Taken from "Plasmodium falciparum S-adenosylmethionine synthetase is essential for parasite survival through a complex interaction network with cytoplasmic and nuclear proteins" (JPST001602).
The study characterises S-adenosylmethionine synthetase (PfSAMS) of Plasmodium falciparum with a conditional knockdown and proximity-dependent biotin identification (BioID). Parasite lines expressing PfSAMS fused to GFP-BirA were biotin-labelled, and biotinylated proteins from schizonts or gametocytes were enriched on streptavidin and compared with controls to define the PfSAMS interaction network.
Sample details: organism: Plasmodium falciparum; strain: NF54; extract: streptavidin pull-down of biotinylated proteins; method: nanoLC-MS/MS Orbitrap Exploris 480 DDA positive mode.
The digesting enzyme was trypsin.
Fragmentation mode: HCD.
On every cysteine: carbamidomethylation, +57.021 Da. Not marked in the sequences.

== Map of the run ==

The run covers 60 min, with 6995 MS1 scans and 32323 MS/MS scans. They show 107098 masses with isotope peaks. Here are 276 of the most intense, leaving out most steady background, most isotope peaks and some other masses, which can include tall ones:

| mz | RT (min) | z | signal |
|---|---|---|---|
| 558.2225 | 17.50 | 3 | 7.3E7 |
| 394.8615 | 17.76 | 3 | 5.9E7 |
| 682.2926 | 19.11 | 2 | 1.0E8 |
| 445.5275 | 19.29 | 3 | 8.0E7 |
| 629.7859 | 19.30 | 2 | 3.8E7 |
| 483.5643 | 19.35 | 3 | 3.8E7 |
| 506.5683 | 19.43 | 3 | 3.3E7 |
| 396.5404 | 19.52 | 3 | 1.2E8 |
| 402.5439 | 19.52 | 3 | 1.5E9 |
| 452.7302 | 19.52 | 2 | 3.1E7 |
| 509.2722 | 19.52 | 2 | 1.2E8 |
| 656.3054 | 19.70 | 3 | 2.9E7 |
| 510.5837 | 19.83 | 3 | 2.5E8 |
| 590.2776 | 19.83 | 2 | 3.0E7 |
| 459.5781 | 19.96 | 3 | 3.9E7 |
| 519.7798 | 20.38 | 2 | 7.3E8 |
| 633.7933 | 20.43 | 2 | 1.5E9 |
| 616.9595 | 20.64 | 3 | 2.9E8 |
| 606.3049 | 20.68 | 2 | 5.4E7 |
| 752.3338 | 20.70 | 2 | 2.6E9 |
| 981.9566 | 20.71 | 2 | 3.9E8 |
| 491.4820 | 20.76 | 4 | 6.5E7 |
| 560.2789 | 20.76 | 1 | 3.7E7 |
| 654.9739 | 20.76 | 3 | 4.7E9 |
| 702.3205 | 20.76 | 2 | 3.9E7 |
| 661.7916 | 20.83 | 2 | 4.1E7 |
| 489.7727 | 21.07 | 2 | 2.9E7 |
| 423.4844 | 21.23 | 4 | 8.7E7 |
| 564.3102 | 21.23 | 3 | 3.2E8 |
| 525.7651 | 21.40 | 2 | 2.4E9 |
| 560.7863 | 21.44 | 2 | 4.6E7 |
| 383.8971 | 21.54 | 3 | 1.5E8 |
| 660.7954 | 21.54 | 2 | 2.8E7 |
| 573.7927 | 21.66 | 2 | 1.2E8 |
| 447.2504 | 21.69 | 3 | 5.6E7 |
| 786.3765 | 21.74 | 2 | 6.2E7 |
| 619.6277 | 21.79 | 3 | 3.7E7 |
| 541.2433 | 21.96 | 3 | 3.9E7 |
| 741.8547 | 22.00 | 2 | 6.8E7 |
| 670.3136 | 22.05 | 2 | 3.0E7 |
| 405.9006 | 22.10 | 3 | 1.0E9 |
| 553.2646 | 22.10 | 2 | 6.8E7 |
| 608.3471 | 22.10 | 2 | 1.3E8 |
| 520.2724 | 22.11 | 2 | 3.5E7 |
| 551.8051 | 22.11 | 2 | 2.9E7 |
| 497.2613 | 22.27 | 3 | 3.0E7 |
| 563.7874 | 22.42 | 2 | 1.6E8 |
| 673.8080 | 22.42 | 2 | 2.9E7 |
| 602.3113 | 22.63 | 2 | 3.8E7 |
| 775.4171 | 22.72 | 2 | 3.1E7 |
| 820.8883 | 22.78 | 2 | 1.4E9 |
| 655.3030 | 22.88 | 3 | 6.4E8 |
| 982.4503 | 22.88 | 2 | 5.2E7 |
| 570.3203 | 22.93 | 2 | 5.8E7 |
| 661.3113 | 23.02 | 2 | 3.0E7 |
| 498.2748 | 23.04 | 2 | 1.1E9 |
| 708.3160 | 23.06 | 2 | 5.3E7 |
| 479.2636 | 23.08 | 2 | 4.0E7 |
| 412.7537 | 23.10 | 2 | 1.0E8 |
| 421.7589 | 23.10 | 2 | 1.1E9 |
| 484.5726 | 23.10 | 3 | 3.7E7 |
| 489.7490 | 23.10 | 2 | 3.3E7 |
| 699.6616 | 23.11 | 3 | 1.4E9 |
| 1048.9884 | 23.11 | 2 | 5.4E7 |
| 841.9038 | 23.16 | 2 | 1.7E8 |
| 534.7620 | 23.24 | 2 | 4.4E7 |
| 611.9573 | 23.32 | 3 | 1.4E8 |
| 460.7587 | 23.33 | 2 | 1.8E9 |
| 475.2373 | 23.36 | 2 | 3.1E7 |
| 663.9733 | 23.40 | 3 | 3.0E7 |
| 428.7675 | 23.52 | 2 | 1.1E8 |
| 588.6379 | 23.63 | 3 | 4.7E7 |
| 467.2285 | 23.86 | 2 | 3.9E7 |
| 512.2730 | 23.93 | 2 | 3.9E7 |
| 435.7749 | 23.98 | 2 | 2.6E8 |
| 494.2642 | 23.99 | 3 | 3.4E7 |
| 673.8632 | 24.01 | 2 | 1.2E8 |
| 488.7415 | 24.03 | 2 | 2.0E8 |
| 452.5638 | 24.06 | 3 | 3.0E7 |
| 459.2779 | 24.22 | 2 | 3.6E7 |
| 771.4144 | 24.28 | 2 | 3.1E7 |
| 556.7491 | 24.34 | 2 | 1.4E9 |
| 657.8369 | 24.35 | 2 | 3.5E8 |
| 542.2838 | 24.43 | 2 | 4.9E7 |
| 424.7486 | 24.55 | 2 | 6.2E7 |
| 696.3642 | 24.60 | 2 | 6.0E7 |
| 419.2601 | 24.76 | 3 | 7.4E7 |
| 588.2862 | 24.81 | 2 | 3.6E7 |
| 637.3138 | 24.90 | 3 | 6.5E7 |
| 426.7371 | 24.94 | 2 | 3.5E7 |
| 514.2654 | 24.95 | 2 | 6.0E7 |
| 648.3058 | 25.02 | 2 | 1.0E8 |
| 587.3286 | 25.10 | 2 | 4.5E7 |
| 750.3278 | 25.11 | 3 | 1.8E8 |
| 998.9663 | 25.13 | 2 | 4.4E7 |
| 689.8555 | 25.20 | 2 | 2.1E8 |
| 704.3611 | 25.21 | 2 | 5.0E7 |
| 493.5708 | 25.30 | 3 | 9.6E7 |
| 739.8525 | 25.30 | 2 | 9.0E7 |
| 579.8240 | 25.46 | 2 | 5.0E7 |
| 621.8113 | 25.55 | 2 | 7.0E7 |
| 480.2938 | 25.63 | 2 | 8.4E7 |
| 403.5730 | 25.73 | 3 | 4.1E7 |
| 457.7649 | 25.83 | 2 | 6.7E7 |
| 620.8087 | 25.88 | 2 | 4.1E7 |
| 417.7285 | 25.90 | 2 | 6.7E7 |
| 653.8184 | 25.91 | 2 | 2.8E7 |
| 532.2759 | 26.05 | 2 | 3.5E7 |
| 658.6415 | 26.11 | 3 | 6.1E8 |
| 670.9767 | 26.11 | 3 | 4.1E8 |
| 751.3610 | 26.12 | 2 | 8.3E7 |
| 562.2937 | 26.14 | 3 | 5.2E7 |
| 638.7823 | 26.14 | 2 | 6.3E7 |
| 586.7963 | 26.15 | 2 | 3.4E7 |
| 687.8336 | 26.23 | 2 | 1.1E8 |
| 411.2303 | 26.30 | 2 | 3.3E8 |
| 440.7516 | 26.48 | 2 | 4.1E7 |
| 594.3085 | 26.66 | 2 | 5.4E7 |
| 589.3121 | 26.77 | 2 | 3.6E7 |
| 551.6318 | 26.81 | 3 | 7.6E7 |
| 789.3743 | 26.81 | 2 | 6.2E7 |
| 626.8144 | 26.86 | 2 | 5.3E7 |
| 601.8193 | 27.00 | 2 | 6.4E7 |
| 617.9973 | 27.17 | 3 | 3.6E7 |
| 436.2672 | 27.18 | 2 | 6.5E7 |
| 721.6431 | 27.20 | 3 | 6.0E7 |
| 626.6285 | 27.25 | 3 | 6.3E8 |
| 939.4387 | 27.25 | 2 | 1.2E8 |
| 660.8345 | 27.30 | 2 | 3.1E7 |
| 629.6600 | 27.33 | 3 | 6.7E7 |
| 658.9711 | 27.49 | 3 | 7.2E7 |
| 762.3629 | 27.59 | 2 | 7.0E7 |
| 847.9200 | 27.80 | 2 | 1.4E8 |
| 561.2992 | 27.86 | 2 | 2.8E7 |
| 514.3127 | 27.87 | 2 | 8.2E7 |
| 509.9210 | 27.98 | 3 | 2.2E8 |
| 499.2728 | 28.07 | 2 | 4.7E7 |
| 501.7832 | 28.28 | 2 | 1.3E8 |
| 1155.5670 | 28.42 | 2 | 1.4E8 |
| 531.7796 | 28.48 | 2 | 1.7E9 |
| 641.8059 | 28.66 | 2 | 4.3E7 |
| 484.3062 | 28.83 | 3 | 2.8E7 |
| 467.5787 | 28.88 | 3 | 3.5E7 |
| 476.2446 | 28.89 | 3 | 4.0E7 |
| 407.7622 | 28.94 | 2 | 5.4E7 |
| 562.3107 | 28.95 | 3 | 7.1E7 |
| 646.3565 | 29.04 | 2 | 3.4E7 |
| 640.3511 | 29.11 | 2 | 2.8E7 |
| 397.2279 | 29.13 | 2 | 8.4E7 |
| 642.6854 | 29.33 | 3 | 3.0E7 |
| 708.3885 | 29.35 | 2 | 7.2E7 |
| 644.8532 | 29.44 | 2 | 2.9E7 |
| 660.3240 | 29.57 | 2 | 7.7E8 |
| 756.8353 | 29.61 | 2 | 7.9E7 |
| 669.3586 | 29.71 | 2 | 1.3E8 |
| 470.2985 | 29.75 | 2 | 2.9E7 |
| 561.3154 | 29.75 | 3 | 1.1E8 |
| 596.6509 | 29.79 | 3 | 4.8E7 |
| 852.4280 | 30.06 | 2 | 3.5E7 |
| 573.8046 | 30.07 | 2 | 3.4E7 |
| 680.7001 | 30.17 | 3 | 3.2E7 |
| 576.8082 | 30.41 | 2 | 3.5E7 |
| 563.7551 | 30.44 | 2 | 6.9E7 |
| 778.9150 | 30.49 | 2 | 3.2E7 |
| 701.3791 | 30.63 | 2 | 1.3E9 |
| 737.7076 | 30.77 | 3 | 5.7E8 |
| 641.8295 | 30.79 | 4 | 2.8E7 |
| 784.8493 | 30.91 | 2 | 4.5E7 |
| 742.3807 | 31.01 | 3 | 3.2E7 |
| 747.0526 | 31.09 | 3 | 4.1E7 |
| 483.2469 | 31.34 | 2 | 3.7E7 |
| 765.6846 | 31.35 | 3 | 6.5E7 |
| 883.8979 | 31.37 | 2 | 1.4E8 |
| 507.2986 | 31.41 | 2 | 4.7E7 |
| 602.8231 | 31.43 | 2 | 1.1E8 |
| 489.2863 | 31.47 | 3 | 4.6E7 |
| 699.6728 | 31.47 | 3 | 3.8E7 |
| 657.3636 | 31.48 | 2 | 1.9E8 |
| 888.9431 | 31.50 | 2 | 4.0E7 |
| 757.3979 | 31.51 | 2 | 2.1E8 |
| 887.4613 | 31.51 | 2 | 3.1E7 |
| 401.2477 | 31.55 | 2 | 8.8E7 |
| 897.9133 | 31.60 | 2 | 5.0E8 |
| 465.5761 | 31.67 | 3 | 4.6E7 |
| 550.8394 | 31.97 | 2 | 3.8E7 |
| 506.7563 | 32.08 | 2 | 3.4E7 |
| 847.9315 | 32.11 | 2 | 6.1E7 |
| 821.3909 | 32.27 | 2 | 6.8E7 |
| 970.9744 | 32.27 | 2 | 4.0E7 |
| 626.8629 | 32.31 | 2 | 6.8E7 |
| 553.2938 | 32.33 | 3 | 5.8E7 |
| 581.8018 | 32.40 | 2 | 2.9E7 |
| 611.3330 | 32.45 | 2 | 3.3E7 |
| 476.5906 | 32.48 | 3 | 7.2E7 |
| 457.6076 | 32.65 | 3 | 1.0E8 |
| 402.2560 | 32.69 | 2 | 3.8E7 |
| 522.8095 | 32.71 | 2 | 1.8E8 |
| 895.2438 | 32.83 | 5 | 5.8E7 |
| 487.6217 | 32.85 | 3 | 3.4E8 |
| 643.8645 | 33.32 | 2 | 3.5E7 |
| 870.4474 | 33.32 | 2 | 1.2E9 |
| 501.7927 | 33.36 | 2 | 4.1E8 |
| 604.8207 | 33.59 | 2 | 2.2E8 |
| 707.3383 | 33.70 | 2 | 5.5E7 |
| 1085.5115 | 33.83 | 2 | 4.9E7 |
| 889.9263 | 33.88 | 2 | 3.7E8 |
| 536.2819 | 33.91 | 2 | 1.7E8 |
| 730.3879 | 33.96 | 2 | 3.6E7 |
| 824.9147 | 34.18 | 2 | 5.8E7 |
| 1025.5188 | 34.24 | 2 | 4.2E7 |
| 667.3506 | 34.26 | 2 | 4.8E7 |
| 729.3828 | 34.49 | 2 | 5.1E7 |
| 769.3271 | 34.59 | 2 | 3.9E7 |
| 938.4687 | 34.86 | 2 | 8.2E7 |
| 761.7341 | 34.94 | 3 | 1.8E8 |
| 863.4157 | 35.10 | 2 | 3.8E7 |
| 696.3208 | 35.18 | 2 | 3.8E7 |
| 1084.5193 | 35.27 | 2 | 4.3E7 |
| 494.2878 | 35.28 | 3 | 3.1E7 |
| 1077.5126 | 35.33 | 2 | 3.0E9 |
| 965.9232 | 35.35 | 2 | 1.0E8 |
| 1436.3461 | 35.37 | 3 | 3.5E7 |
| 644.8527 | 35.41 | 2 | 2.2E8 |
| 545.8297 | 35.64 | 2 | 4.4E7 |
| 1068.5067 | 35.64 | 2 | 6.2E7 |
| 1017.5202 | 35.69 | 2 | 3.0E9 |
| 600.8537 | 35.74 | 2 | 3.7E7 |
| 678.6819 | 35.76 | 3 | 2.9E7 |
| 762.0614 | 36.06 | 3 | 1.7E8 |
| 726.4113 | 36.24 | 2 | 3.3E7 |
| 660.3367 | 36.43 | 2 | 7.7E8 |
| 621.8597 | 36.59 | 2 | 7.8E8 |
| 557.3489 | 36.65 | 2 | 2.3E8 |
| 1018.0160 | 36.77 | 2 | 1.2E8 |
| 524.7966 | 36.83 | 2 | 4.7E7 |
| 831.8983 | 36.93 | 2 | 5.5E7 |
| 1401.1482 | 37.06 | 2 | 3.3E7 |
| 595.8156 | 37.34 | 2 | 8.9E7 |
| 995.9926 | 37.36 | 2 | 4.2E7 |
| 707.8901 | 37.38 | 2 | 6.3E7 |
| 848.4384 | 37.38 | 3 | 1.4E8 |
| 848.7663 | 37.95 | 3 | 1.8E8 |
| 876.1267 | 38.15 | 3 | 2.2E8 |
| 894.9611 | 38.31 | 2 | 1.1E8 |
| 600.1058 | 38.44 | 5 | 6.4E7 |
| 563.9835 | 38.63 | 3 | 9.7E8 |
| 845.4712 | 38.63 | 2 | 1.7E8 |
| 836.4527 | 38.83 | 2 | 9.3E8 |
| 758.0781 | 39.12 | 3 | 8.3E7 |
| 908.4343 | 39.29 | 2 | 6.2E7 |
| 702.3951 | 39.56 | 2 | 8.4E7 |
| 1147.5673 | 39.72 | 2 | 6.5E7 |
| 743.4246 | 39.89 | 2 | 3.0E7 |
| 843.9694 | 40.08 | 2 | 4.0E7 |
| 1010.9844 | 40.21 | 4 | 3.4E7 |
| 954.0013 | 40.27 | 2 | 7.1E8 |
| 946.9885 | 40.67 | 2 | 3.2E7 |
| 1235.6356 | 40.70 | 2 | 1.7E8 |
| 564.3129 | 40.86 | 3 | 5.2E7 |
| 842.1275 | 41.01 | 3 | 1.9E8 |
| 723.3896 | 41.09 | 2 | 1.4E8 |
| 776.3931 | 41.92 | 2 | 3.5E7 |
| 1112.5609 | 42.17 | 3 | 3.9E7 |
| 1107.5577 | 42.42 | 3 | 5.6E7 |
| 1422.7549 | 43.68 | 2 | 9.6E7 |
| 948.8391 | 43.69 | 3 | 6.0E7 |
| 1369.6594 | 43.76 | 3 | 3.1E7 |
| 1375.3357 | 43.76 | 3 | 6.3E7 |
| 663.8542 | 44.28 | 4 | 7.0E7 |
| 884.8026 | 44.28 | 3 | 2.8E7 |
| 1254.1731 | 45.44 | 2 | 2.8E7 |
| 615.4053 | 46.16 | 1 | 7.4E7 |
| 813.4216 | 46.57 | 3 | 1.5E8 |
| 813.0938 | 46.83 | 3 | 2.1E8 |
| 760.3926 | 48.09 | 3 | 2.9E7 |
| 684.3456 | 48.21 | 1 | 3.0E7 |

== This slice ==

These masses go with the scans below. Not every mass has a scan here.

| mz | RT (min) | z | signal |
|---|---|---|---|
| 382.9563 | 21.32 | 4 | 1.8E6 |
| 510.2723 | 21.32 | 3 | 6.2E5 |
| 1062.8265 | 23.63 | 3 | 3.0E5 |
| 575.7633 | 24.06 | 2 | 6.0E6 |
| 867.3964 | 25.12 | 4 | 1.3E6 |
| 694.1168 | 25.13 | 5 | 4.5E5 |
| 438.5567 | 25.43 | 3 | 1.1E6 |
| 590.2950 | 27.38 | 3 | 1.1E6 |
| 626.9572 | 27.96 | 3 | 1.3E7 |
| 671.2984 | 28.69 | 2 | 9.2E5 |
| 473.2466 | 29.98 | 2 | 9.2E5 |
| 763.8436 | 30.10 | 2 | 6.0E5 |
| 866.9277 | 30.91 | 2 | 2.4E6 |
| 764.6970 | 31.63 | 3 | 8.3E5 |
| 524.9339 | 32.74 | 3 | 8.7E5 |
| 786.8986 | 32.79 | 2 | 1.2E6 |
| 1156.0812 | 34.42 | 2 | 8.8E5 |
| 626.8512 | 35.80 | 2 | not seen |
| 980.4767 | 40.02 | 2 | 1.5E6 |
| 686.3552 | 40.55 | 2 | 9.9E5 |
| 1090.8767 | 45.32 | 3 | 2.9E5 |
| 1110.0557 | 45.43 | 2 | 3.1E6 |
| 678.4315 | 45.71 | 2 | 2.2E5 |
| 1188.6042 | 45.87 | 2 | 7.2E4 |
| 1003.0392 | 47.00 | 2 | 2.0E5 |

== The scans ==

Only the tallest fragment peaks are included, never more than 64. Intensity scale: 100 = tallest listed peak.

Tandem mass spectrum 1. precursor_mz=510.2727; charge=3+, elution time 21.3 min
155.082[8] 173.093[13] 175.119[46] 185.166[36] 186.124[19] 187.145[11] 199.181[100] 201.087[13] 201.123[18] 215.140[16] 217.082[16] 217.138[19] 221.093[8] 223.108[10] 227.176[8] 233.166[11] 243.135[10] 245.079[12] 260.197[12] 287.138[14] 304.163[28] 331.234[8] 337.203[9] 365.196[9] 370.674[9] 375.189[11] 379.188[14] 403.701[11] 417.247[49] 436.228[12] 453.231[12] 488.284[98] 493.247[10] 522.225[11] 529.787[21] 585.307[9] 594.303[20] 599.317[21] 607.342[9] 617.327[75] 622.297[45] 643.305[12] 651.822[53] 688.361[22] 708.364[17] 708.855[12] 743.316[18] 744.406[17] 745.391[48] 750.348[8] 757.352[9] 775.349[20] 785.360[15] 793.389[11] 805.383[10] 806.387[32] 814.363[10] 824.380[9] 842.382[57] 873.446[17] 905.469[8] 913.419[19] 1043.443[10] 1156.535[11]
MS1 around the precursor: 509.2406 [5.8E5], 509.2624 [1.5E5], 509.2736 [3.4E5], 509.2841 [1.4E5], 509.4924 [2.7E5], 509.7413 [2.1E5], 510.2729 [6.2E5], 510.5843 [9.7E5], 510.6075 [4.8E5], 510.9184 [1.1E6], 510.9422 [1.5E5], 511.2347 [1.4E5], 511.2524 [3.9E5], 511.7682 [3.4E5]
Likeliest peptide: LIDEGKEHFEAIK
Probability correct: 0.99
Identified fragments: 260.197 [y2], 331.234 [y3], 607.342 [y5], 744.406 [y6], 873.446 [y7], 529.787 [y9 2+], 594.303 [y10 2+], 651.822 [y11 2+], 708.364 [y12 2+], 227.176 [b2], 585.307 [y10-H2O 2+], 643.305 [y11-NH3 2+], 453.231 [b4-H2O], 199.181 [a2]

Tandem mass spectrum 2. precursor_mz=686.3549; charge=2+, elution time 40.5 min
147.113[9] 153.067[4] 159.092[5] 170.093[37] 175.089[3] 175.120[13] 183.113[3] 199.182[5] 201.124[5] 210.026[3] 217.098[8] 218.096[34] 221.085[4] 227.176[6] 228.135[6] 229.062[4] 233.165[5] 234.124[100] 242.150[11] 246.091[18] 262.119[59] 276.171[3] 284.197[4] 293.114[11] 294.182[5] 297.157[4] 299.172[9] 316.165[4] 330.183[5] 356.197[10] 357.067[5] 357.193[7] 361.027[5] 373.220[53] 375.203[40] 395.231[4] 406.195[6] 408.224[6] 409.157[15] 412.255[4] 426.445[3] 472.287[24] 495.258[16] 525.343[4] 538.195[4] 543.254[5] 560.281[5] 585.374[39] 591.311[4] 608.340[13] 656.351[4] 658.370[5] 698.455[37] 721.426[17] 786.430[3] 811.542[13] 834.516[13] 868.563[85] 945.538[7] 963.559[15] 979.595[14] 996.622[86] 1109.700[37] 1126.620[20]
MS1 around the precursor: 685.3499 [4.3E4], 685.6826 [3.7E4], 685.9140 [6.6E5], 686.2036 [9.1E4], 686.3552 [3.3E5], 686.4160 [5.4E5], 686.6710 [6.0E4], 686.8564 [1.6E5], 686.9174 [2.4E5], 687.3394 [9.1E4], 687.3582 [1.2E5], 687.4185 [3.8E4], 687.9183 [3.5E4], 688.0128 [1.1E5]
Likeliest peptide: NMYEILLSNFK
Probability correct: 0.99
Identified fragments: 147.113 [y1], 294.182 [y2], 408.224 [y3], 495.258 [y4], 608.340 [y5], 721.426 [y6], 834.516 [y7], 963.559 [y8], 1126.620 [y9], 246.091 [b2], 409.157 [b3], 538.195 [b4], 276.171 [y2-H2O], 591.311 [y5-NH3], 945.538 [y8-H2O], 229.062 [b2-NH3], 218.096 [a2]
Likely co-fragmented peptide: NFIQGLILVPTR, charge 2, m/z 685.91; its peaks: 175.120 [y1], 262.119 [b2], 373.220 [y3], 375.203 [b3], 472.287 [y4], 560.281 [b5], 585.374 [y5], 698.455 [y6], 811.542 [y7], 868.563 [y8], 996.622 [y9]

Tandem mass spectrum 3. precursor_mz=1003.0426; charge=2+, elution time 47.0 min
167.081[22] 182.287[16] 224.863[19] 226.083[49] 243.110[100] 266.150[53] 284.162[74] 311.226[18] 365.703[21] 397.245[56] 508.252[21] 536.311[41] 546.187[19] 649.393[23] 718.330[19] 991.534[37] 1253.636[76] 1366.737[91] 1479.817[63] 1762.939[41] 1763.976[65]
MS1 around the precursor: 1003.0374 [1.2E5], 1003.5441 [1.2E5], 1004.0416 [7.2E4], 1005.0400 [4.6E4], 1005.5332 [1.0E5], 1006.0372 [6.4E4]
Likeliest peptide: NQPSVIIFDNIDLFLEK
Probability correct: 0.90
Identified fragments: 536.311 [y4], 649.393 [y5], 991.534 [y8], 1253.636 [y10], 1366.737 [y11], 1479.817 [y12], 1762.939 [y15], 243.110 [b2], 226.083 [b2-NH3], 508.252 [b5-H2O], 266.150 [internal PSV-H2O], 284.162 [internal PSV], 397.245 [internal PSVI]

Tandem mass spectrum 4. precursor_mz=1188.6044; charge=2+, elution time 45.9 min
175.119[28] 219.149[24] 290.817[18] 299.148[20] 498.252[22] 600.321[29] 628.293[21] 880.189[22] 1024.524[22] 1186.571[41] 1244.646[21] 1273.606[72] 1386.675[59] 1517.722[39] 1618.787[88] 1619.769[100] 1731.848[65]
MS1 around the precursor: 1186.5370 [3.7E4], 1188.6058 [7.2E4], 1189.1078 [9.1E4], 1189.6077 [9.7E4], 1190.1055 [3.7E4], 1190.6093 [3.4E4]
Likeliest peptide: FVGNNLLTMLSYSNEEYILR
Probability correct: 0.90
Identified fragments: 175.119 [y1], 1186.571 [y9], 1273.606 [y10], 1386.675 [y11], 1517.722 [y12], 1618.787 [y13], 1731.848 [y14], 628.293 [y10-H2O 2+], 219.149 [a2]

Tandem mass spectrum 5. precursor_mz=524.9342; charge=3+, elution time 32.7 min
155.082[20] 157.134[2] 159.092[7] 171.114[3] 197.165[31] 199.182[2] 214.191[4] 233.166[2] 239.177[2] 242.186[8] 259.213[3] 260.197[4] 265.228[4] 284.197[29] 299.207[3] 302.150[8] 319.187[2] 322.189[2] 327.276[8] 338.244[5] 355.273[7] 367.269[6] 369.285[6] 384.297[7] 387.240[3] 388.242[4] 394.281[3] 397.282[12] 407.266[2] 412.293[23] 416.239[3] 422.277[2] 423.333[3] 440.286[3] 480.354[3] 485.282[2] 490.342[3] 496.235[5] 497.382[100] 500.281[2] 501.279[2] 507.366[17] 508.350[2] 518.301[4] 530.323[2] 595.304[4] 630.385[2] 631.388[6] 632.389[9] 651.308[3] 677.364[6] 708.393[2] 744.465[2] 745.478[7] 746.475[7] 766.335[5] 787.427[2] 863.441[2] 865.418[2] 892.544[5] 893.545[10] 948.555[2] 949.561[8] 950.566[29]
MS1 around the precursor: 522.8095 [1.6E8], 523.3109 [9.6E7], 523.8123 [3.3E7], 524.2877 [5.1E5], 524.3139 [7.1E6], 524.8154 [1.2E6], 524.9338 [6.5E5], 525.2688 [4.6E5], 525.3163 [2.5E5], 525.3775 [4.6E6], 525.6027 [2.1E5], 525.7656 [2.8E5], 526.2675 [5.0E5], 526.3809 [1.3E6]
Likeliest peptide: HMNIVLVDAEEFR
Probability correct: 0.90
Identified fragments: 322.189 [y2], 651.308 [y5], 766.335 [y6], 865.418 [y7], 496.235 [b4], 595.304 [b5], 708.393 [b6]

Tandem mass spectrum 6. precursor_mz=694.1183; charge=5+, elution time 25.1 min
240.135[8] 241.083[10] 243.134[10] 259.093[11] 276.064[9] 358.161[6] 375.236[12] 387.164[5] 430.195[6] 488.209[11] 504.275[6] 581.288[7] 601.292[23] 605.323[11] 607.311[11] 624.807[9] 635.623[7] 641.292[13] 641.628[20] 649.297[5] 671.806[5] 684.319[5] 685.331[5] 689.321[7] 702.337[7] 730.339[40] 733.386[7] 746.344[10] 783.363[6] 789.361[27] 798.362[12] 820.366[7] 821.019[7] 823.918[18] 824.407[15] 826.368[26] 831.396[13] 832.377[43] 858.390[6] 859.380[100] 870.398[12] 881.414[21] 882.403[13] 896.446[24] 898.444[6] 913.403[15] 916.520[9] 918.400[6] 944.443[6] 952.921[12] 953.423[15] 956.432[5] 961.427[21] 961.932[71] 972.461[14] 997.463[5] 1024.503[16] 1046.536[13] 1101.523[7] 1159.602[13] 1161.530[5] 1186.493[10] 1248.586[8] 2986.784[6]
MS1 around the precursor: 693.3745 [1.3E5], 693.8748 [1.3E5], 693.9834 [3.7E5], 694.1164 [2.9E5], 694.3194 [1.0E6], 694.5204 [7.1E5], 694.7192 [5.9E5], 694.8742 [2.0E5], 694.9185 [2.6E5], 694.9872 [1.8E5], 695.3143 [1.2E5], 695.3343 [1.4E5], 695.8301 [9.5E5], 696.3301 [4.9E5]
Likeliest peptide: DRDTLEEIEEGEKPTESMESHQYQTEVTR
Probability correct: 0.99
Identified fragments: 375.236 [y3], 504.275 [y4], 605.323 [y5], 733.386 [y6], 896.446 [y7], 1024.503 [y8], 581.288 [y9 2+], 1248.586 [y10], 624.807 [y10 2+], 689.321 [y11 2+], 798.362 [y13 2+], 913.403 [y15 2+], 961.932 [y16 2+], 641.628 [y16 3+], 684.319 [y17 3+], 746.344 [y19 3+], 789.361 [y20 3+], 832.377 [y21 3+], 387.164 [b3], 488.209 [b4], 601.292 [b5], 730.339 [b6], 859.380 [b7], 430.195 [b7 2+], 972.461 [b8], 1101.523 [b9], 952.921 [y16-H2O 2+], 953.423 [y16-NH3 2+], 241.083 [internal EE-H2O], 243.134 [internal LE], 259.093 [internal EE]

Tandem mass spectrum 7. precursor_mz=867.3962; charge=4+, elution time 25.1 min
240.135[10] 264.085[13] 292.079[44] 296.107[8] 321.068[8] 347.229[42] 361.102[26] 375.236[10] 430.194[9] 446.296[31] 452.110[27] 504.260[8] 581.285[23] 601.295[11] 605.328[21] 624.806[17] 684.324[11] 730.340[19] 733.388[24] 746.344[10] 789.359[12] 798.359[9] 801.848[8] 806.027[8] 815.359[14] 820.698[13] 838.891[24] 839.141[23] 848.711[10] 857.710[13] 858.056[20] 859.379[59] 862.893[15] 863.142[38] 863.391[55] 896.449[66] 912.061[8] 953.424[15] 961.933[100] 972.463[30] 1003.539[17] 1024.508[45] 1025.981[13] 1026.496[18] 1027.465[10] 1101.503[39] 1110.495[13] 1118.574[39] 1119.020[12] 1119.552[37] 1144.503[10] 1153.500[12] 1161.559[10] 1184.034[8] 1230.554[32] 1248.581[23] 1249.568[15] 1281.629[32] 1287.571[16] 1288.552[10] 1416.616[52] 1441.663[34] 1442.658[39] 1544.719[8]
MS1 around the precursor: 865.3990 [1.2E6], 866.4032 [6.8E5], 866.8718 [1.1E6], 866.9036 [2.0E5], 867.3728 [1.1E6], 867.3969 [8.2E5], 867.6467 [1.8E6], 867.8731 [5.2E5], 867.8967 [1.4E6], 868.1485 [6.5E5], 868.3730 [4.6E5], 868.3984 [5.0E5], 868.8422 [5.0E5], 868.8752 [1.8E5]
The same neutral mass as scan 6, in a different charge state and at about the same time. Shared peaks include scan 6's y9 2+, y10, y10 2+, y13 2+, y16 2+, y17 3+, y19 3+ and y20 3+.
Likeliest peptide: DRDTLEEIEEGEKPTESMESHQYQTEVTR
Probability correct: 0.99
Identified fragments: 375.236 [y3], 605.328 [y5], 733.388 [y6], 896.449 [y7], 1024.508 [y8], 1161.559 [y9], 581.285 [y9 2+], 1248.581 [y10], 624.806 [y10 2+], 798.359 [y13 2+], 862.893 [y14 2+], 961.933 [y16 2+], 1025.981 [y17 2+], 684.324 [y17 3+], 1119.020 [y19 2+], 746.344 [y19 3+], 789.359 [y20 3+], 1027.465 [y26 3+], 601.295 [b5], 730.340 [b6], 859.379 [b7], 430.194 [b7 2+], 972.463 [b8], 1101.503 [b9], 1230.554 [b10], 1287.571 [b11], 1416.616 [b12], 1544.719 [b13], 1153.500 [b20 2+], 857.710 [b22 3+], 912.061 [b23 3+], 953.424 [y16-NH3 2+], 1110.495 [y19-NH3 2+], 863.391 [b15-NH3 2+], 1144.503 [b20-H2O 2+], 863.142 [p-NH3 4+]
Likely co-fragmented peptide: MCCYDDNTNIVLSK, charge 2, m/z 866.87; its peaks: 292.079 [b2], 347.229 [y3], 446.296 [y4], 452.110 [b3], 1003.539 [y9], 1118.574 [y10], 1281.629 [y11], 1441.663 [y12]

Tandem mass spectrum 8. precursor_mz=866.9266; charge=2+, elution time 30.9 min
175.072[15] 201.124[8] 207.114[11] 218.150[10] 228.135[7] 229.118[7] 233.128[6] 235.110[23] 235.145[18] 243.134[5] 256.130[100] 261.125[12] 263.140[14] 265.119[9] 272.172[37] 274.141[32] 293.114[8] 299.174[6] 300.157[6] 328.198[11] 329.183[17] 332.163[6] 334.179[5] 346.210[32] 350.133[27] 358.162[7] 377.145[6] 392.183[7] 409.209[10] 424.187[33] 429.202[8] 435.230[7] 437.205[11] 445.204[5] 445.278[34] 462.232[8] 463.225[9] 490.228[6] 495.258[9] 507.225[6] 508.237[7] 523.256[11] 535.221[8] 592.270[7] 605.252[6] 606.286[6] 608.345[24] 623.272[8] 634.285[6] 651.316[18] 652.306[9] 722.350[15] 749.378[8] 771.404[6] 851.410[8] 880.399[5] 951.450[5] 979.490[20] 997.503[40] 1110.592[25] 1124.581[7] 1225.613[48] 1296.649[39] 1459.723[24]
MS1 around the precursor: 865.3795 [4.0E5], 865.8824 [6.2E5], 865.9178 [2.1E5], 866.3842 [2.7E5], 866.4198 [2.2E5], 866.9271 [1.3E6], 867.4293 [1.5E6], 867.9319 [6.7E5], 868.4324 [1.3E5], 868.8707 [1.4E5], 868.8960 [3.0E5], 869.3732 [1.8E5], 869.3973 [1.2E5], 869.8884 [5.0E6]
Likeliest peptide: SSVYADLEPYYVQAK
Probability correct: 0.99
Identified fragments: 218.150 [y2], 346.210 [y3], 445.278 [y4], 608.345 [y5], 771.404 [y6], 997.503 [y8], 1110.592 [y9], 1225.613 [y10], 1296.649 [y11], 1459.723 [y12], 175.072 [b2], 274.141 [b3], 437.205 [b4], 508.237 [b5], 623.272 [b6], 201.124 [y2-NH3], 328.198 [y3-H2O], 329.183 [y3-NH3], 979.490 [y8-H2O], 256.130 [b3-H2O], 490.228 [b5-H2O], 605.252 [b6-H2O], 409.209 [a4], 207.114 [internal YA-CO], 228.135 [internal VQ], 229.118 [internal DL], 233.128 [internal PY-CO], 235.110 [internal YA], 235.145 [internal VY-CO], 243.134 [internal LE], 261.125 [internal PY], 263.140 [internal VY], 299.174 [internal VQA], 300.157 [internal ADL], 334.179 [internal VYA], 350.133 [internal YAD], 358.162 [internal DLE], 424.187 [internal PYY], 429.202 [internal ADLE], 523.256 [internal PYYV], 651.316 [internal PYYVQ], 722.350 [internal PYYVQA]

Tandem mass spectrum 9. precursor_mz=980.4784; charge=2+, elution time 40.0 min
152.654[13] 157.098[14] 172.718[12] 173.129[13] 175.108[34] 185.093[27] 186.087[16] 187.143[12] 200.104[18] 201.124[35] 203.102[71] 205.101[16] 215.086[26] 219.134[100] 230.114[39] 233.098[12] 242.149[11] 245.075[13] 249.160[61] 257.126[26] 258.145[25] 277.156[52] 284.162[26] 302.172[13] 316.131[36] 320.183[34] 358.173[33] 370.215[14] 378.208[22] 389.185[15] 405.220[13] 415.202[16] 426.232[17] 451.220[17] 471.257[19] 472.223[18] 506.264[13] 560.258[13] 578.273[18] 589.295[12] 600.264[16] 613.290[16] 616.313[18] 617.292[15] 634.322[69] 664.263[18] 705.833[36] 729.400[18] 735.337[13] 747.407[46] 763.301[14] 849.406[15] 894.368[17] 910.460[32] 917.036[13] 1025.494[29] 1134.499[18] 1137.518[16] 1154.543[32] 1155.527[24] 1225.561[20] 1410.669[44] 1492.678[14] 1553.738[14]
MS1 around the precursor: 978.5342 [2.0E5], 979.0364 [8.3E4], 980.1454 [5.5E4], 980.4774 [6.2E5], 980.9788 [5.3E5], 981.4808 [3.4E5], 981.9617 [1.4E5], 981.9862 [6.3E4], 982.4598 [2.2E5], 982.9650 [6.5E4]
Likeliest peptide: YITQQLYDEAQGVMTTV
Probability correct: 0.99
Identified fragments: 219.134 [y2], 320.183 [y3], 451.220 [y4], 277.156 [b2], 378.208 [b3], 506.264 [b4], 634.322 [b5], 747.407 [b6], 910.460 [b7], 1025.494 [b8], 1154.543 [b9], 1225.561 [b10], 1410.669 [b12], 201.124 [y2-H2O], 302.172 [y3-H2O], 589.295 [y6-H2O], 616.313 [b5-H2O], 617.292 [b5-NH3], 729.400 [b6-H2O], 1137.518 [b9-NH3], 1492.678 [b13-NH3], 249.160 [a2], 157.098 [internal GV], 175.108 [internal TT-CO], 185.093 [internal TT-H2O], 186.087 [internal QG], 200.104 [internal AQ], 203.102 [internal TT], 205.101 [internal MT-CO], 215.086 [internal MT-H2O], 230.114 [internal TQ], 233.098 [internal MT], 242.149 [internal QL], 245.075 [internal DE], 257.126 [internal QQ], 358.173 [internal TQQ], 389.185 [internal GVMT], 471.257 [internal ITQQ]

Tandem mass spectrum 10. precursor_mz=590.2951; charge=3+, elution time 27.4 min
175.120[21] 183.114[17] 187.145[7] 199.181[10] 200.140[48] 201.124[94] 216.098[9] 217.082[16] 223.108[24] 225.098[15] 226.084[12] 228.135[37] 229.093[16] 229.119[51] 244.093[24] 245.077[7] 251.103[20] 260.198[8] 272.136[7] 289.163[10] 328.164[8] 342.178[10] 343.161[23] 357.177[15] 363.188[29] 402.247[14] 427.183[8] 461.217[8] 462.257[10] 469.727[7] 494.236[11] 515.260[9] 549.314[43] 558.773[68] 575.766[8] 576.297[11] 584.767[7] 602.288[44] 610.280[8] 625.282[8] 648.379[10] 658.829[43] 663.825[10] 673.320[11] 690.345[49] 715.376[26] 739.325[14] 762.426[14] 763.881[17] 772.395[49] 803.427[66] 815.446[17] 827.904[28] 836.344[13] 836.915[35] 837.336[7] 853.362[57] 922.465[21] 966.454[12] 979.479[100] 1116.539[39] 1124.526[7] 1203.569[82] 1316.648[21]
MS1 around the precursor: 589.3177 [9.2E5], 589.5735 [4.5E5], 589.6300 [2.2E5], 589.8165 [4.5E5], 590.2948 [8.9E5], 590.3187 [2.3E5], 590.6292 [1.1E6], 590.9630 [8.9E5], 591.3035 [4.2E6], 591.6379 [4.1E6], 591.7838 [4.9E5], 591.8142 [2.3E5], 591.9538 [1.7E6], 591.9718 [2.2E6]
Likeliest peptide: NELHMNNILNNVSEK
Probability correct: 0.99
Identified fragments: 363.188 [y3], 462.257 [y4], 576.297 [y5], 690.345 [y6], 803.427 [y7], 827.904 [y14 2+], 244.093 [b2], 357.177 [b3], 494.236 [b4], 625.282 [b5], 739.325 [b6], 853.362 [b7], 427.183 [b7 2+], 966.454 [b8], 673.320 [y6-NH3], 226.084 [b2-H2O], 836.344 [b7-NH3], 216.098 [a2], 328.164 [internal NNV], 342.178 [internal NNI]

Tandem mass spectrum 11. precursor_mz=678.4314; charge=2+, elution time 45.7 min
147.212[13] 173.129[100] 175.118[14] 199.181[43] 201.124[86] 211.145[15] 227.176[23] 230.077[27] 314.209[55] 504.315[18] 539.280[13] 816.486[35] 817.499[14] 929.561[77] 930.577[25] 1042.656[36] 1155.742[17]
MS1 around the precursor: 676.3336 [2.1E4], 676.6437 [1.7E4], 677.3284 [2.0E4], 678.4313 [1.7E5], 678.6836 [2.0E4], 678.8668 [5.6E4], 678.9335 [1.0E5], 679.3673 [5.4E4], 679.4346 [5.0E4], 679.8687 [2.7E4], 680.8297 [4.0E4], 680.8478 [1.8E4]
Likeliest peptide: SILILDLNTLIK
Probability correct: 0.90
Identified fragments: 816.486 [y7], 929.561 [y8], 1042.656 [y9], 1155.742 [y10], 201.124 [b2], 314.209 [b3], 173.129 [a2], 199.181 [internal IL-CO], 227.176 [internal IL]

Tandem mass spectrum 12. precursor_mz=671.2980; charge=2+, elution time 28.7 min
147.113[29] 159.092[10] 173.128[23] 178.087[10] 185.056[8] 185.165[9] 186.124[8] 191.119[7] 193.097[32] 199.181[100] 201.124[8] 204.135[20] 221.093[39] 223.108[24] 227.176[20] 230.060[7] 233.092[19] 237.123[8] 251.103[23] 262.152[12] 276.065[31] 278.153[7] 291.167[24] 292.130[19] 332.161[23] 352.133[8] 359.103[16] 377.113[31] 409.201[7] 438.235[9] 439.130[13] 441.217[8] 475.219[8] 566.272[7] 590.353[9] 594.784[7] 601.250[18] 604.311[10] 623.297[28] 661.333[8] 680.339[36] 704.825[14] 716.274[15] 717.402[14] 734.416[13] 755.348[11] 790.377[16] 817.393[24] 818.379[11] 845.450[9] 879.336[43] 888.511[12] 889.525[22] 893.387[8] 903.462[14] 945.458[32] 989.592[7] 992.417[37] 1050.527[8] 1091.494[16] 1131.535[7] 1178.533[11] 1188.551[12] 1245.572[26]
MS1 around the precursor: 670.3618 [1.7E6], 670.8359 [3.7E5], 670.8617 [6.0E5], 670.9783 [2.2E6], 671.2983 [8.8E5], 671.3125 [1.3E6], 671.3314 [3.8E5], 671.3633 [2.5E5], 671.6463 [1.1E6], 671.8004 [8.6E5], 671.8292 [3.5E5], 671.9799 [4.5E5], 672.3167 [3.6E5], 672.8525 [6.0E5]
Likeliest peptide: YSVLYDCYMK
Probability correct: 0.99
Identified fragments: 147.113 [y1], 278.153 [y2], 441.217 [y3], 601.250 [y4], 716.274 [y5], 879.336 [y6], 992.417 [y7], 1091.494 [y8], 1178.533 [y9], 251.103 [b2], 233.092 [b2-H2O], 332.161 [b3-H2O], 223.108 [a2], 439.130 [internal YDC]
Likely co-fragmented peptide: IICDTYGGWGAHGGGAFSGK, charge 3, m/z 670.98; its peaks: 204.135 [y2], 227.176 [b2], 291.167 [y3], 438.235 [y4], 680.339 [y8], 817.393 [y9], 945.458 [y11], 1131.535 [y12], 1188.551 [y13], 1245.572 [y14]

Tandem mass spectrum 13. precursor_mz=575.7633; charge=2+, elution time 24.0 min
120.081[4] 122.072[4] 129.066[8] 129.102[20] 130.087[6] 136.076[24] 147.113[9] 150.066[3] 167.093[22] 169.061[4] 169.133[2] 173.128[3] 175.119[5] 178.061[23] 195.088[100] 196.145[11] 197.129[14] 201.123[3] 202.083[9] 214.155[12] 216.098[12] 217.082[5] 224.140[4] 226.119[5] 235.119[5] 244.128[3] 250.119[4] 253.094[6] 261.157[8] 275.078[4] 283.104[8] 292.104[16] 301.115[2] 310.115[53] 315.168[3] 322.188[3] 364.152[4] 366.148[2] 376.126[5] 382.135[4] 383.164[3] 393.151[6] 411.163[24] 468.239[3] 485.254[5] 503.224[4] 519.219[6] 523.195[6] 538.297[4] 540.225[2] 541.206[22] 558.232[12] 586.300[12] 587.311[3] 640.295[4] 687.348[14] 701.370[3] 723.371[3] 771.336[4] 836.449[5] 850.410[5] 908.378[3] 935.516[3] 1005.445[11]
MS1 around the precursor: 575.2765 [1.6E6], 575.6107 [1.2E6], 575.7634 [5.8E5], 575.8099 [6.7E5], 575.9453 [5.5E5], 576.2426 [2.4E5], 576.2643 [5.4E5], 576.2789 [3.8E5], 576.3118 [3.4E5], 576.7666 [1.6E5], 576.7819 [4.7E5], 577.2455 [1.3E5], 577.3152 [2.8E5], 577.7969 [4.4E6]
Likeliest peptide: EGNYTTYFR
Probability correct: 0.90
Identified fragments: 175.119 [y1], 322.188 [y2], 485.254 [y3], 586.300 [y4], 687.348 [y5], 850.410 [y6], 301.115 [b3], 169.061 [b2-H2O], 283.104 [b3-H2O], 120.081 [immonium F], 136.076 [immonium Y]
Likely co-fragmented peptide: TNVLNAEVYK, charge 2, m/z 575.81; its peaks: 147.113 [y1], 216.098 [b2], 315.168 [b3], 723.371 [y6], 836.449 [y7], 935.516 [y8]

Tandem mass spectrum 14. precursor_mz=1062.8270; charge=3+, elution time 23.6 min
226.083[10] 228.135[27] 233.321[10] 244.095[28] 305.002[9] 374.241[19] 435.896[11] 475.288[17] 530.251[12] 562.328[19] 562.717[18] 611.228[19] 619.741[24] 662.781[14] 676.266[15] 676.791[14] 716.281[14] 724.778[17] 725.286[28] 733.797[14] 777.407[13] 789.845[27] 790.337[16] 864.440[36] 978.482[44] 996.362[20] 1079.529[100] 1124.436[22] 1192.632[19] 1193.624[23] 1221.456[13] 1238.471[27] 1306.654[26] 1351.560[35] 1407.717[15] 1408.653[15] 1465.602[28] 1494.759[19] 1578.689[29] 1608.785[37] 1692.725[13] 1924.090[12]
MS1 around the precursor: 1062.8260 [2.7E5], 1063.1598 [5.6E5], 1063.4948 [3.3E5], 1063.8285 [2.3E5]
Likeliest peptide: DQENEHNEQNLNINSTNITNSTNSTNIK
Probability correct: 0.99
Identified fragments: 374.241 [y3], 475.288 [y4], 562.328 [y5], 777.407 [y7], 864.440 [y8], 978.482 [y9], 1079.529 [y10], 1192.632 [y11], 1306.654 [y12], 1407.717 [y13], 1494.759 [y14], 1608.785 [y15], 244.095 [b2], 996.362 [b8], 1124.436 [b9], 562.717 [b9 2+], 1238.471 [b10], 619.741 [b10 2+], 1351.560 [b11], 676.266 [b11 2+], 1465.602 [b12], 1578.689 [b13], 789.845 [b13 2+], 1692.725 [b14], 226.083 [b2-H2O], 1221.456 [b10-NH3], 611.228 [b10-NH3 2+], 724.778 [b12-NH3 2+], 228.135 [internal NL], 725.286 [b12-NH3 2+ M+1]

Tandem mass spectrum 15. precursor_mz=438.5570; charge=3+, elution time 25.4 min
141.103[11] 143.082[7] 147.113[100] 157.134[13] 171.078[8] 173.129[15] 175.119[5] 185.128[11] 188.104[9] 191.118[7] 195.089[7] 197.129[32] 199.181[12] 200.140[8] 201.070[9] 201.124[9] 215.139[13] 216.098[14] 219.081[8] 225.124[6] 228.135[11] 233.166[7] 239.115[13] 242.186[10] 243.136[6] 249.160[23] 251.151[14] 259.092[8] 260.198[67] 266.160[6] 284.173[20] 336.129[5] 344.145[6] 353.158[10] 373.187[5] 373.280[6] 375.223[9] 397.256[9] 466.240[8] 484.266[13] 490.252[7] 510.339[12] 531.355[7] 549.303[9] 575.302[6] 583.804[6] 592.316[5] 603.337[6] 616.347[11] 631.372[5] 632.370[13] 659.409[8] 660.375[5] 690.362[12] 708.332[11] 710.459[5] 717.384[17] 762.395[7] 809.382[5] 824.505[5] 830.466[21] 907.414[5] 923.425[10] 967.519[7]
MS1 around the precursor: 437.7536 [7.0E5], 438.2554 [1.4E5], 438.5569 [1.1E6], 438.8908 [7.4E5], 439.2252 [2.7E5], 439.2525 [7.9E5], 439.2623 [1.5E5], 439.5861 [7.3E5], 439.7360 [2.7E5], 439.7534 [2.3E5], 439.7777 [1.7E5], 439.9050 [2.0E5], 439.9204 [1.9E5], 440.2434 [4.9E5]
Likeliest peptide: MNTHLNLDDIK
Probability correct: 0.99
Identified fragments: 147.113 [y1], 260.198 [y2], 375.223 [y3], 490.252 [y4], 603.337 [y5], 717.384 [y6], 830.466 [y7], 967.519 [y8], 484.266 [y8 2+], 242.186 [y2-H2O], 344.145 [internal LDD], 353.158 [internal NTH], 466.240 [internal NTHL]
Likely co-fragmented peptide: YINTNSLIIHK, charge 3, m/z 439.25; its peaks: 284.173 [y2], 397.256 [y3], 510.339 [y4], 710.459 [y6], 824.505 [y7]

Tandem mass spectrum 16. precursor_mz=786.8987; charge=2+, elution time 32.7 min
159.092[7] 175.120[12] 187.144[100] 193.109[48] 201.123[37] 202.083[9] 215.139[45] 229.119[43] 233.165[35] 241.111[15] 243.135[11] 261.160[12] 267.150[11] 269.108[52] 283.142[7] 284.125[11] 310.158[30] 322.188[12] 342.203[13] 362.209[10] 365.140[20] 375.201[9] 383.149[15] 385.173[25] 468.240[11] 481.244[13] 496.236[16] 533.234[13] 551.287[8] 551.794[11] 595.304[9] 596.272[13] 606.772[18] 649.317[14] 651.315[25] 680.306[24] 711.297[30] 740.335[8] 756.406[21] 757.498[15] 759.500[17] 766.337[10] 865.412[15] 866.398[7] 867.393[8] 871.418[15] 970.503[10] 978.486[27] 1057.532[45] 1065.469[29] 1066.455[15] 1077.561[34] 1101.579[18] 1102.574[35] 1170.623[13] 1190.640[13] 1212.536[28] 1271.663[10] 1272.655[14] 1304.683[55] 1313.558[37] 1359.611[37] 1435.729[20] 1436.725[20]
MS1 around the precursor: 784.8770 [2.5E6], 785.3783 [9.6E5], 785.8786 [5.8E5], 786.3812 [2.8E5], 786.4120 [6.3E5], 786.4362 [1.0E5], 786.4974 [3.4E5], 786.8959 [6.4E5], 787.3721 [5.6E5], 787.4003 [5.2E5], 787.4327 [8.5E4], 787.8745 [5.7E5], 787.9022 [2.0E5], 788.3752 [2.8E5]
The same neutral mass as scan 5, in a different charge state and at about the same time. Shared peaks include that scan's b4, b5, y2, y5, y6 and y7.
Likeliest peptide: HMNIVLVDAEEFR
Probability correct: 0.99
Identified fragments: 175.120 [y1], 322.188 [y2], 651.315 [y5], 766.337 [y6], 865.412 [y7], 978.486 [y8], 1077.561 [y9], 1190.640 [y10], 1304.683 [y11], 1435.729 [y12], 269.108 [b2], 383.149 [b3], 496.236 [b4], 595.304 [b5], 481.244 [y8-NH3 2+], 365.140 [b3-H2O], 241.111 [a2], 468.240 [a4], 1436.725 [y12 M+1]

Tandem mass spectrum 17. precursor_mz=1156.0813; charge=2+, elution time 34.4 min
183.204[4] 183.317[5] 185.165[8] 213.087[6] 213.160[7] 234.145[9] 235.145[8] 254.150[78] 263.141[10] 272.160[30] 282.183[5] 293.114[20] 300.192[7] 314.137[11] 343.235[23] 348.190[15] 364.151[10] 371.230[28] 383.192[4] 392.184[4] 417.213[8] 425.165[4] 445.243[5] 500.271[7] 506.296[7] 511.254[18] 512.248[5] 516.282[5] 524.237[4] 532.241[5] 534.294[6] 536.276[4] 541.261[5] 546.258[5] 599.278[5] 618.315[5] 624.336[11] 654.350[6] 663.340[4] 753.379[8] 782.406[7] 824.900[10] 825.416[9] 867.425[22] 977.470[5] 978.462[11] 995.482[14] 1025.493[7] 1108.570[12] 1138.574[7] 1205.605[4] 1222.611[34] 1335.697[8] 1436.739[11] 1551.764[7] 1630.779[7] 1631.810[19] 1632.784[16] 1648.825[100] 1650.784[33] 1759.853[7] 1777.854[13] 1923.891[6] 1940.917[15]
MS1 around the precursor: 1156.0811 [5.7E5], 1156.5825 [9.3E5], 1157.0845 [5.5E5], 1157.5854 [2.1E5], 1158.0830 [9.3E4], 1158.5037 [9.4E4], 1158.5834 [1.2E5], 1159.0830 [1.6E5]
Likeliest peptide: ASLVYEPDTINLQNELYNSK
Probability correct: 0.99
Identified fragments: 234.145 [y2], 348.190 [y3], 511.254 [y4], 624.336 [y5], 753.379 [y6], 867.425 [y7], 995.482 [y8], 1108.570 [y9], 1222.611 [y10], 1335.697 [y11], 1436.739 [y12], 1551.764 [y13], 1648.825 [y14], 1777.854 [y15], 1940.917 [y16], 272.160 [b3], 371.230 [b4], 534.294 [b5], 663.340 [b6], 977.470 [y8-H2O], 978.462 [y8-NH3], 1631.810 [y14-NH3], 1759.853 [y15-H2O], 1923.891 [y16-NH3], 254.150 [b3-H2O], 516.282 [b5-H2O], 343.235 [a4], 506.296 [a5], 185.165 [internal LV-CO], 213.087 [internal PD], 213.160 [internal LV], 235.145 [internal VY-CO], 263.141 [internal VY], 282.183 [internal SLV-H2O], 293.114 [internal YE], 300.192 [internal SLV], 314.137 [internal PDT], 392.184 [internal VYE], 541.261 [internal PDTIN], 654.350 [internal PDTINL]

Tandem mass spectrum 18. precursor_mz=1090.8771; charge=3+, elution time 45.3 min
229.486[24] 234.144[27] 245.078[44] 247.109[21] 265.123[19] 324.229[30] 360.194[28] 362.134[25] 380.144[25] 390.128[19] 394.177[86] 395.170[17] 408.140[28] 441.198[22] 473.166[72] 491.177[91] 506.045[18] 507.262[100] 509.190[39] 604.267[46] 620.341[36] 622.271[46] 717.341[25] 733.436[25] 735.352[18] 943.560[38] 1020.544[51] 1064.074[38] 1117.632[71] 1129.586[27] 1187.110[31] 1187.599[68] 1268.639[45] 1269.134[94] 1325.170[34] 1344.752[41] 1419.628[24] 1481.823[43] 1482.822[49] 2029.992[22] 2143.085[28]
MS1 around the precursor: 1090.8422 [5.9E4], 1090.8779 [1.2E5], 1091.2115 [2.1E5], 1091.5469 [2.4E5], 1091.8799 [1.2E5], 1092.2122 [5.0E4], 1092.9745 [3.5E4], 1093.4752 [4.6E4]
Likeliest peptide: EDYTLLYDMSPINYAHNISSPILIICSK
Probability correct: 0.99
Identified fragments: 234.144 [y2], 394.177 [y3], 507.262 [y4], 620.341 [y5], 733.436 [y6], 943.560 [y8], 1117.632 [y10], 1344.752 [y12], 1481.823 [y13], 1020.544 [y18 2+], 1064.074 [y19 2+], 1129.586 [y20 2+], 1187.110 [y21 2+], 1268.639 [y22 2+], 1325.170 [y23 2+], 245.078 [b2], 408.140 [b3], 509.190 [b4], 622.271 [b5], 735.352 [b6], 390.128 [b3-H2O], 491.177 [b4-H2O], 604.267 [b5-H2O], 717.341 [b6-H2O], 380.144 [a3], 324.229 [internal PIL], 1269.134 [y22 2+ M+1], 1482.822 [y13 M+1]

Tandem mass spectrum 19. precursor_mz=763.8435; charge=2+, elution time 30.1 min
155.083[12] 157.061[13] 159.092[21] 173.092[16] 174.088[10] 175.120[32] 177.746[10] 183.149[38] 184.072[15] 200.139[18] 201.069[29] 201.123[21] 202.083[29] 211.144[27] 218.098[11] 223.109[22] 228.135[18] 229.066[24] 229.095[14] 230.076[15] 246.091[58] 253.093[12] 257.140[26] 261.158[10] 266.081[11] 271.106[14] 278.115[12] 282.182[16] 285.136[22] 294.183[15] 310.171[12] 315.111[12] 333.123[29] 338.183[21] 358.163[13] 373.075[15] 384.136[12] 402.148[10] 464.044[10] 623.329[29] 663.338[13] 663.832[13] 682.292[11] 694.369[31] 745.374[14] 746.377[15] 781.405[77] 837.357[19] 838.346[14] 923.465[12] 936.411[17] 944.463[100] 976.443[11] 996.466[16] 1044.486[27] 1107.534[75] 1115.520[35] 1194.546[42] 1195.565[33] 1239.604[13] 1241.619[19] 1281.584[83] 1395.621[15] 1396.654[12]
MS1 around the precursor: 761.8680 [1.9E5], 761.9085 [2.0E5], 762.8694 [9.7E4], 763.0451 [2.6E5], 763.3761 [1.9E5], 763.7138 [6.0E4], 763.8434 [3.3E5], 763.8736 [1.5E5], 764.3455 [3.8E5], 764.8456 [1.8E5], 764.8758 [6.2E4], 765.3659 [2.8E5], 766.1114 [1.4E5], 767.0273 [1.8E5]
Likeliest peptide: MNSSYYSAWVYR
Probability correct: 0.99
Identified fragments: 175.120 [y1], 338.183 [y2], 623.329 [y4], 694.369 [y5], 781.405 [y6], 944.463 [y7], 1107.534 [y8], 1194.546 [y9], 1281.584 [y10], 1395.621 [y11], 246.091 [b2], 333.123 [b3], 229.066 [b2-NH3], 315.111 [b3-H2O], 402.148 [b4-H2O], 218.098 [a2], 174.088 [internal NS-CO], 184.072 [internal NS-H2O], 202.083 [internal NS], 159.092 [immonium W]

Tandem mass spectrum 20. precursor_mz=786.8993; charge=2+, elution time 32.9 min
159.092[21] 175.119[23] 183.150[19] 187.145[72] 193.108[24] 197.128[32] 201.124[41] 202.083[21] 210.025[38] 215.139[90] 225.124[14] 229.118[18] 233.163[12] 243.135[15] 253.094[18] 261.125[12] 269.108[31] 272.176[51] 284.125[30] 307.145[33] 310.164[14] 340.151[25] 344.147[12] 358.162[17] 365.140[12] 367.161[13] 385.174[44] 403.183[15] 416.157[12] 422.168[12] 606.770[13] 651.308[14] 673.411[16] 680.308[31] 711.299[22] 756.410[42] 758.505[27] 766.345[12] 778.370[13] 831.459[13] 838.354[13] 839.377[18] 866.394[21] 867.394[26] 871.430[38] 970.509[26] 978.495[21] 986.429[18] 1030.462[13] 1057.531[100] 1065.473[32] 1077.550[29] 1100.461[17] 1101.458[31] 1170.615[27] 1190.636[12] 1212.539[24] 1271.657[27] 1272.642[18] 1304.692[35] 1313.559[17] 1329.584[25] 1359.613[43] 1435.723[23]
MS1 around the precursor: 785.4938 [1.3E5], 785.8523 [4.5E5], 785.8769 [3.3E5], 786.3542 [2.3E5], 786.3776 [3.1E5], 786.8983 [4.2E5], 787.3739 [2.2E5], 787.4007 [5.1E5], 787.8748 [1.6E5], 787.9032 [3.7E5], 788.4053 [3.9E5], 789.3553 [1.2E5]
The same precursor as scan 16 and at about the same time. Shared peaks include that scan's y1, y5, y6, y8, y9, y10, y11 and y12.
Likeliest peptide: HMNIVLVDAEEFR
Probability correct: 0.90
Identified fragments: 175.119 [y1], 651.308 [y5], 766.345 [y6], 978.495 [y8], 1077.550 [y9], 1190.636 [y10], 1304.692 [y11], 1435.723 [y12], 269.108 [b2], 365.140 [b3-H2O], 778.370 [p-NH3 2+]
Likely co-fragmented peptide: DSVTISVDGVVYYR, charge 2, m/z 786.90; its peaks: 403.183 [b4], 756.410 [y6], 871.430 [y7], 970.509 [y8], 1057.531 [y9], 1170.615 [y10]

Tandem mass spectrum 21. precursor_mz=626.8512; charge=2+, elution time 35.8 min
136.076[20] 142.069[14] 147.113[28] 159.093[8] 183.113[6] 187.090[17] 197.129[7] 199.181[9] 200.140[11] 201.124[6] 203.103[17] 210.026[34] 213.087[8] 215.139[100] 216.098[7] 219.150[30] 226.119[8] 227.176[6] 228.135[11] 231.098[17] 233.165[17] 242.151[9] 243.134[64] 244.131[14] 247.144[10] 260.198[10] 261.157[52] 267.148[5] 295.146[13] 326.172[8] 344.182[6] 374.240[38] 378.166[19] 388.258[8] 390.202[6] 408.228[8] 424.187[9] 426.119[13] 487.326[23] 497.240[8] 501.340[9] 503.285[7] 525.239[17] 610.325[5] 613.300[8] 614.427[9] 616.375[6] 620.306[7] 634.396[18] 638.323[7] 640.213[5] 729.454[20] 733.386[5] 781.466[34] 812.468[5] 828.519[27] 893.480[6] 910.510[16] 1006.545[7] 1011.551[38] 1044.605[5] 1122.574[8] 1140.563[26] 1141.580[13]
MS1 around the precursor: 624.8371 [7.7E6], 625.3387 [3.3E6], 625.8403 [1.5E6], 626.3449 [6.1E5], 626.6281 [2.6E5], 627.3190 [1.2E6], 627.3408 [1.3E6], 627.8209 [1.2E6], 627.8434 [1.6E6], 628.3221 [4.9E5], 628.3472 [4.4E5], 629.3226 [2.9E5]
Likeliest peptide: FVLNYLIENK
Probability correct: 0.99
Identified fragments: 147.113 [y1], 261.157 [y2], 390.202 [y3], 503.285 [y4], 616.375 [y5], 893.480 [y7], 1006.545 [y8], 247.144 [b2], 244.131 [y2-NH3], 620.306 [b5-NH3], 733.386 [b6-NH3], 219.150 [a2], 136.076 [immonium Y]

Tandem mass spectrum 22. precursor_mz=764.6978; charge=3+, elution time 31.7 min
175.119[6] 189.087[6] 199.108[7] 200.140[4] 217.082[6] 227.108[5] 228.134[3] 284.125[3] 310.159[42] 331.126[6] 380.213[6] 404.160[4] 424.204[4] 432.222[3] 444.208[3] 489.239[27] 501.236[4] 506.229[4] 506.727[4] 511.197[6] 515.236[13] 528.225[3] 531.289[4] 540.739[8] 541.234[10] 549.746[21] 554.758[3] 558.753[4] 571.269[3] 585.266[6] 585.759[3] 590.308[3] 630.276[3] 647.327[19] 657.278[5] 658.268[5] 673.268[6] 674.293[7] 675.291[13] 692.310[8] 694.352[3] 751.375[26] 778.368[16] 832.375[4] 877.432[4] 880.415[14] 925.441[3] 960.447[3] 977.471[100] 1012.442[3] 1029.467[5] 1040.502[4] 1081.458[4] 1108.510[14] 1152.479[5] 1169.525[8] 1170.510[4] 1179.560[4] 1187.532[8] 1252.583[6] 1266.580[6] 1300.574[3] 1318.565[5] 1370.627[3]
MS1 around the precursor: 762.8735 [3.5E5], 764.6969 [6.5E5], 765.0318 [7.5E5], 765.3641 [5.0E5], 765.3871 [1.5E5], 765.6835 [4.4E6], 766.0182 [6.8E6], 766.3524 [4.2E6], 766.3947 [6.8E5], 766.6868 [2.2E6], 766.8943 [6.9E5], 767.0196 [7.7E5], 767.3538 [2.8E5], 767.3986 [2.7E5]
Likeliest peptide: SENILIDHNSEYVMGWQTR
Probability correct: 0.99
Identified fragments: 175.119 [y1], 590.308 [y4], 647.327 [y5], 778.368 [y6], 877.432 [y7], 1040.502 [y8], 1370.627 [y11], 217.082 [b2], 331.126 [b3], 444.208 [b4], 1252.583 [b11], 189.087 [a2]

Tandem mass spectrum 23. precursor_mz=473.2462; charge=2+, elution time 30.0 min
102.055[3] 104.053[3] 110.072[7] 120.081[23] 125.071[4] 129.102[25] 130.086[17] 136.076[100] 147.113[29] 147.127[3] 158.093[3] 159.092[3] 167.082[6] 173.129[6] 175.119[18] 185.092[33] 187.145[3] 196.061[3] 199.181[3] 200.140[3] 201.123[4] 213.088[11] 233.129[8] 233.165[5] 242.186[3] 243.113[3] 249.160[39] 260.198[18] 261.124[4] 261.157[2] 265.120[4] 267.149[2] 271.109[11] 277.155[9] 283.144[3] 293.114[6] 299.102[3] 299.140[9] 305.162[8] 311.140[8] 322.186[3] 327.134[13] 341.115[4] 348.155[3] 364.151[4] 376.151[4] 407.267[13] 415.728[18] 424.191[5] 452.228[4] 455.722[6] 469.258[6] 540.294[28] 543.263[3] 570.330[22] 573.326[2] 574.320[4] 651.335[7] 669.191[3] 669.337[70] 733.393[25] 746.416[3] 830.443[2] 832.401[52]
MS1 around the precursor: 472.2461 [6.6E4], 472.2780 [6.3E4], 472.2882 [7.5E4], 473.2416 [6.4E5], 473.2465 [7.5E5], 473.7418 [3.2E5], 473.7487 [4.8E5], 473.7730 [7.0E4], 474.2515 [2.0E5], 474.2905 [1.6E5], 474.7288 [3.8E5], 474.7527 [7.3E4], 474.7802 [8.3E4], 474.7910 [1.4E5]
Likeliest peptide: IYEAFFR
Probability correct: 0.99
Identified fragments: 175.119 [y1], 322.186 [y2], 469.258 [y3], 540.294 [y4], 669.337 [y5], 832.401 [y6], 277.155 [b2], 158.093 [y1-NH3], 305.162 [y2-NH3], 452.228 [y3-NH3], 249.160 [a2], 265.120 [internal YE-CO], 293.114 [internal YE], 348.155 [internal EAF], 364.151 [internal YEA], 102.055 [immonium E], 120.081 [immonium F], 136.076 [immonium Y]

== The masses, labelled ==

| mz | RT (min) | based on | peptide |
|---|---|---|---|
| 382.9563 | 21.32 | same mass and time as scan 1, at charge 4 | LIDEGKEHFEAIK |
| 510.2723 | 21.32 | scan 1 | LIDEGKEHFEAIK |
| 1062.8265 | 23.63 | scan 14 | DQENEHNEQNLNINSTNITNSTNSTNIK |
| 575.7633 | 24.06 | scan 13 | EGNYTTYFR |
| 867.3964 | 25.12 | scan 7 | DRDTLEEIEEGEKPTESMESHQYQTEVTR |
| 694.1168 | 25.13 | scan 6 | DRDTLEEIEEGEKPTESMESHQYQTEVTR |
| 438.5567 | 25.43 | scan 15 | MNTHLNLDDIK |
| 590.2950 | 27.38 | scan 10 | NELHMNNILNNVSEK |
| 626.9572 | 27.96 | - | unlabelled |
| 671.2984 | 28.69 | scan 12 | YSVLYDCYMK |
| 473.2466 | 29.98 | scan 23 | IYEAFFR |
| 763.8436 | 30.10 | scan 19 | MNSSYYSAWVYR |
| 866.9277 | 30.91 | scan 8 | SSVYADLEPYYVQAK |
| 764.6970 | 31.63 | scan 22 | SENILIDHNSEYVMGWQTR |
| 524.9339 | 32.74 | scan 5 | HMNIVLVDAEEFR |
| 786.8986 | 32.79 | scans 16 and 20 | HMNIVLVDAEEFR |
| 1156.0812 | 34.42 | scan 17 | ASLVYEPDTINLQNELYNSK |
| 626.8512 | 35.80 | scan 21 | FVLNYLIENK |
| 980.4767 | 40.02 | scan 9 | YITQQLYDEAQGVMTTV |
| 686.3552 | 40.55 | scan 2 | NMYEILLSNFK |
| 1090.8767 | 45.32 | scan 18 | EDYTLLYDMSPINYAHNISSPILIICSK |
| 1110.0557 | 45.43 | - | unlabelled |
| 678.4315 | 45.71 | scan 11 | SILILDLNTLIK |
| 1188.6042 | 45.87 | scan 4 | FVGNNLLTMLSYSNEEYILR |
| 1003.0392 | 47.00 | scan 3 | NQPSVIIFDNIDLFLEK |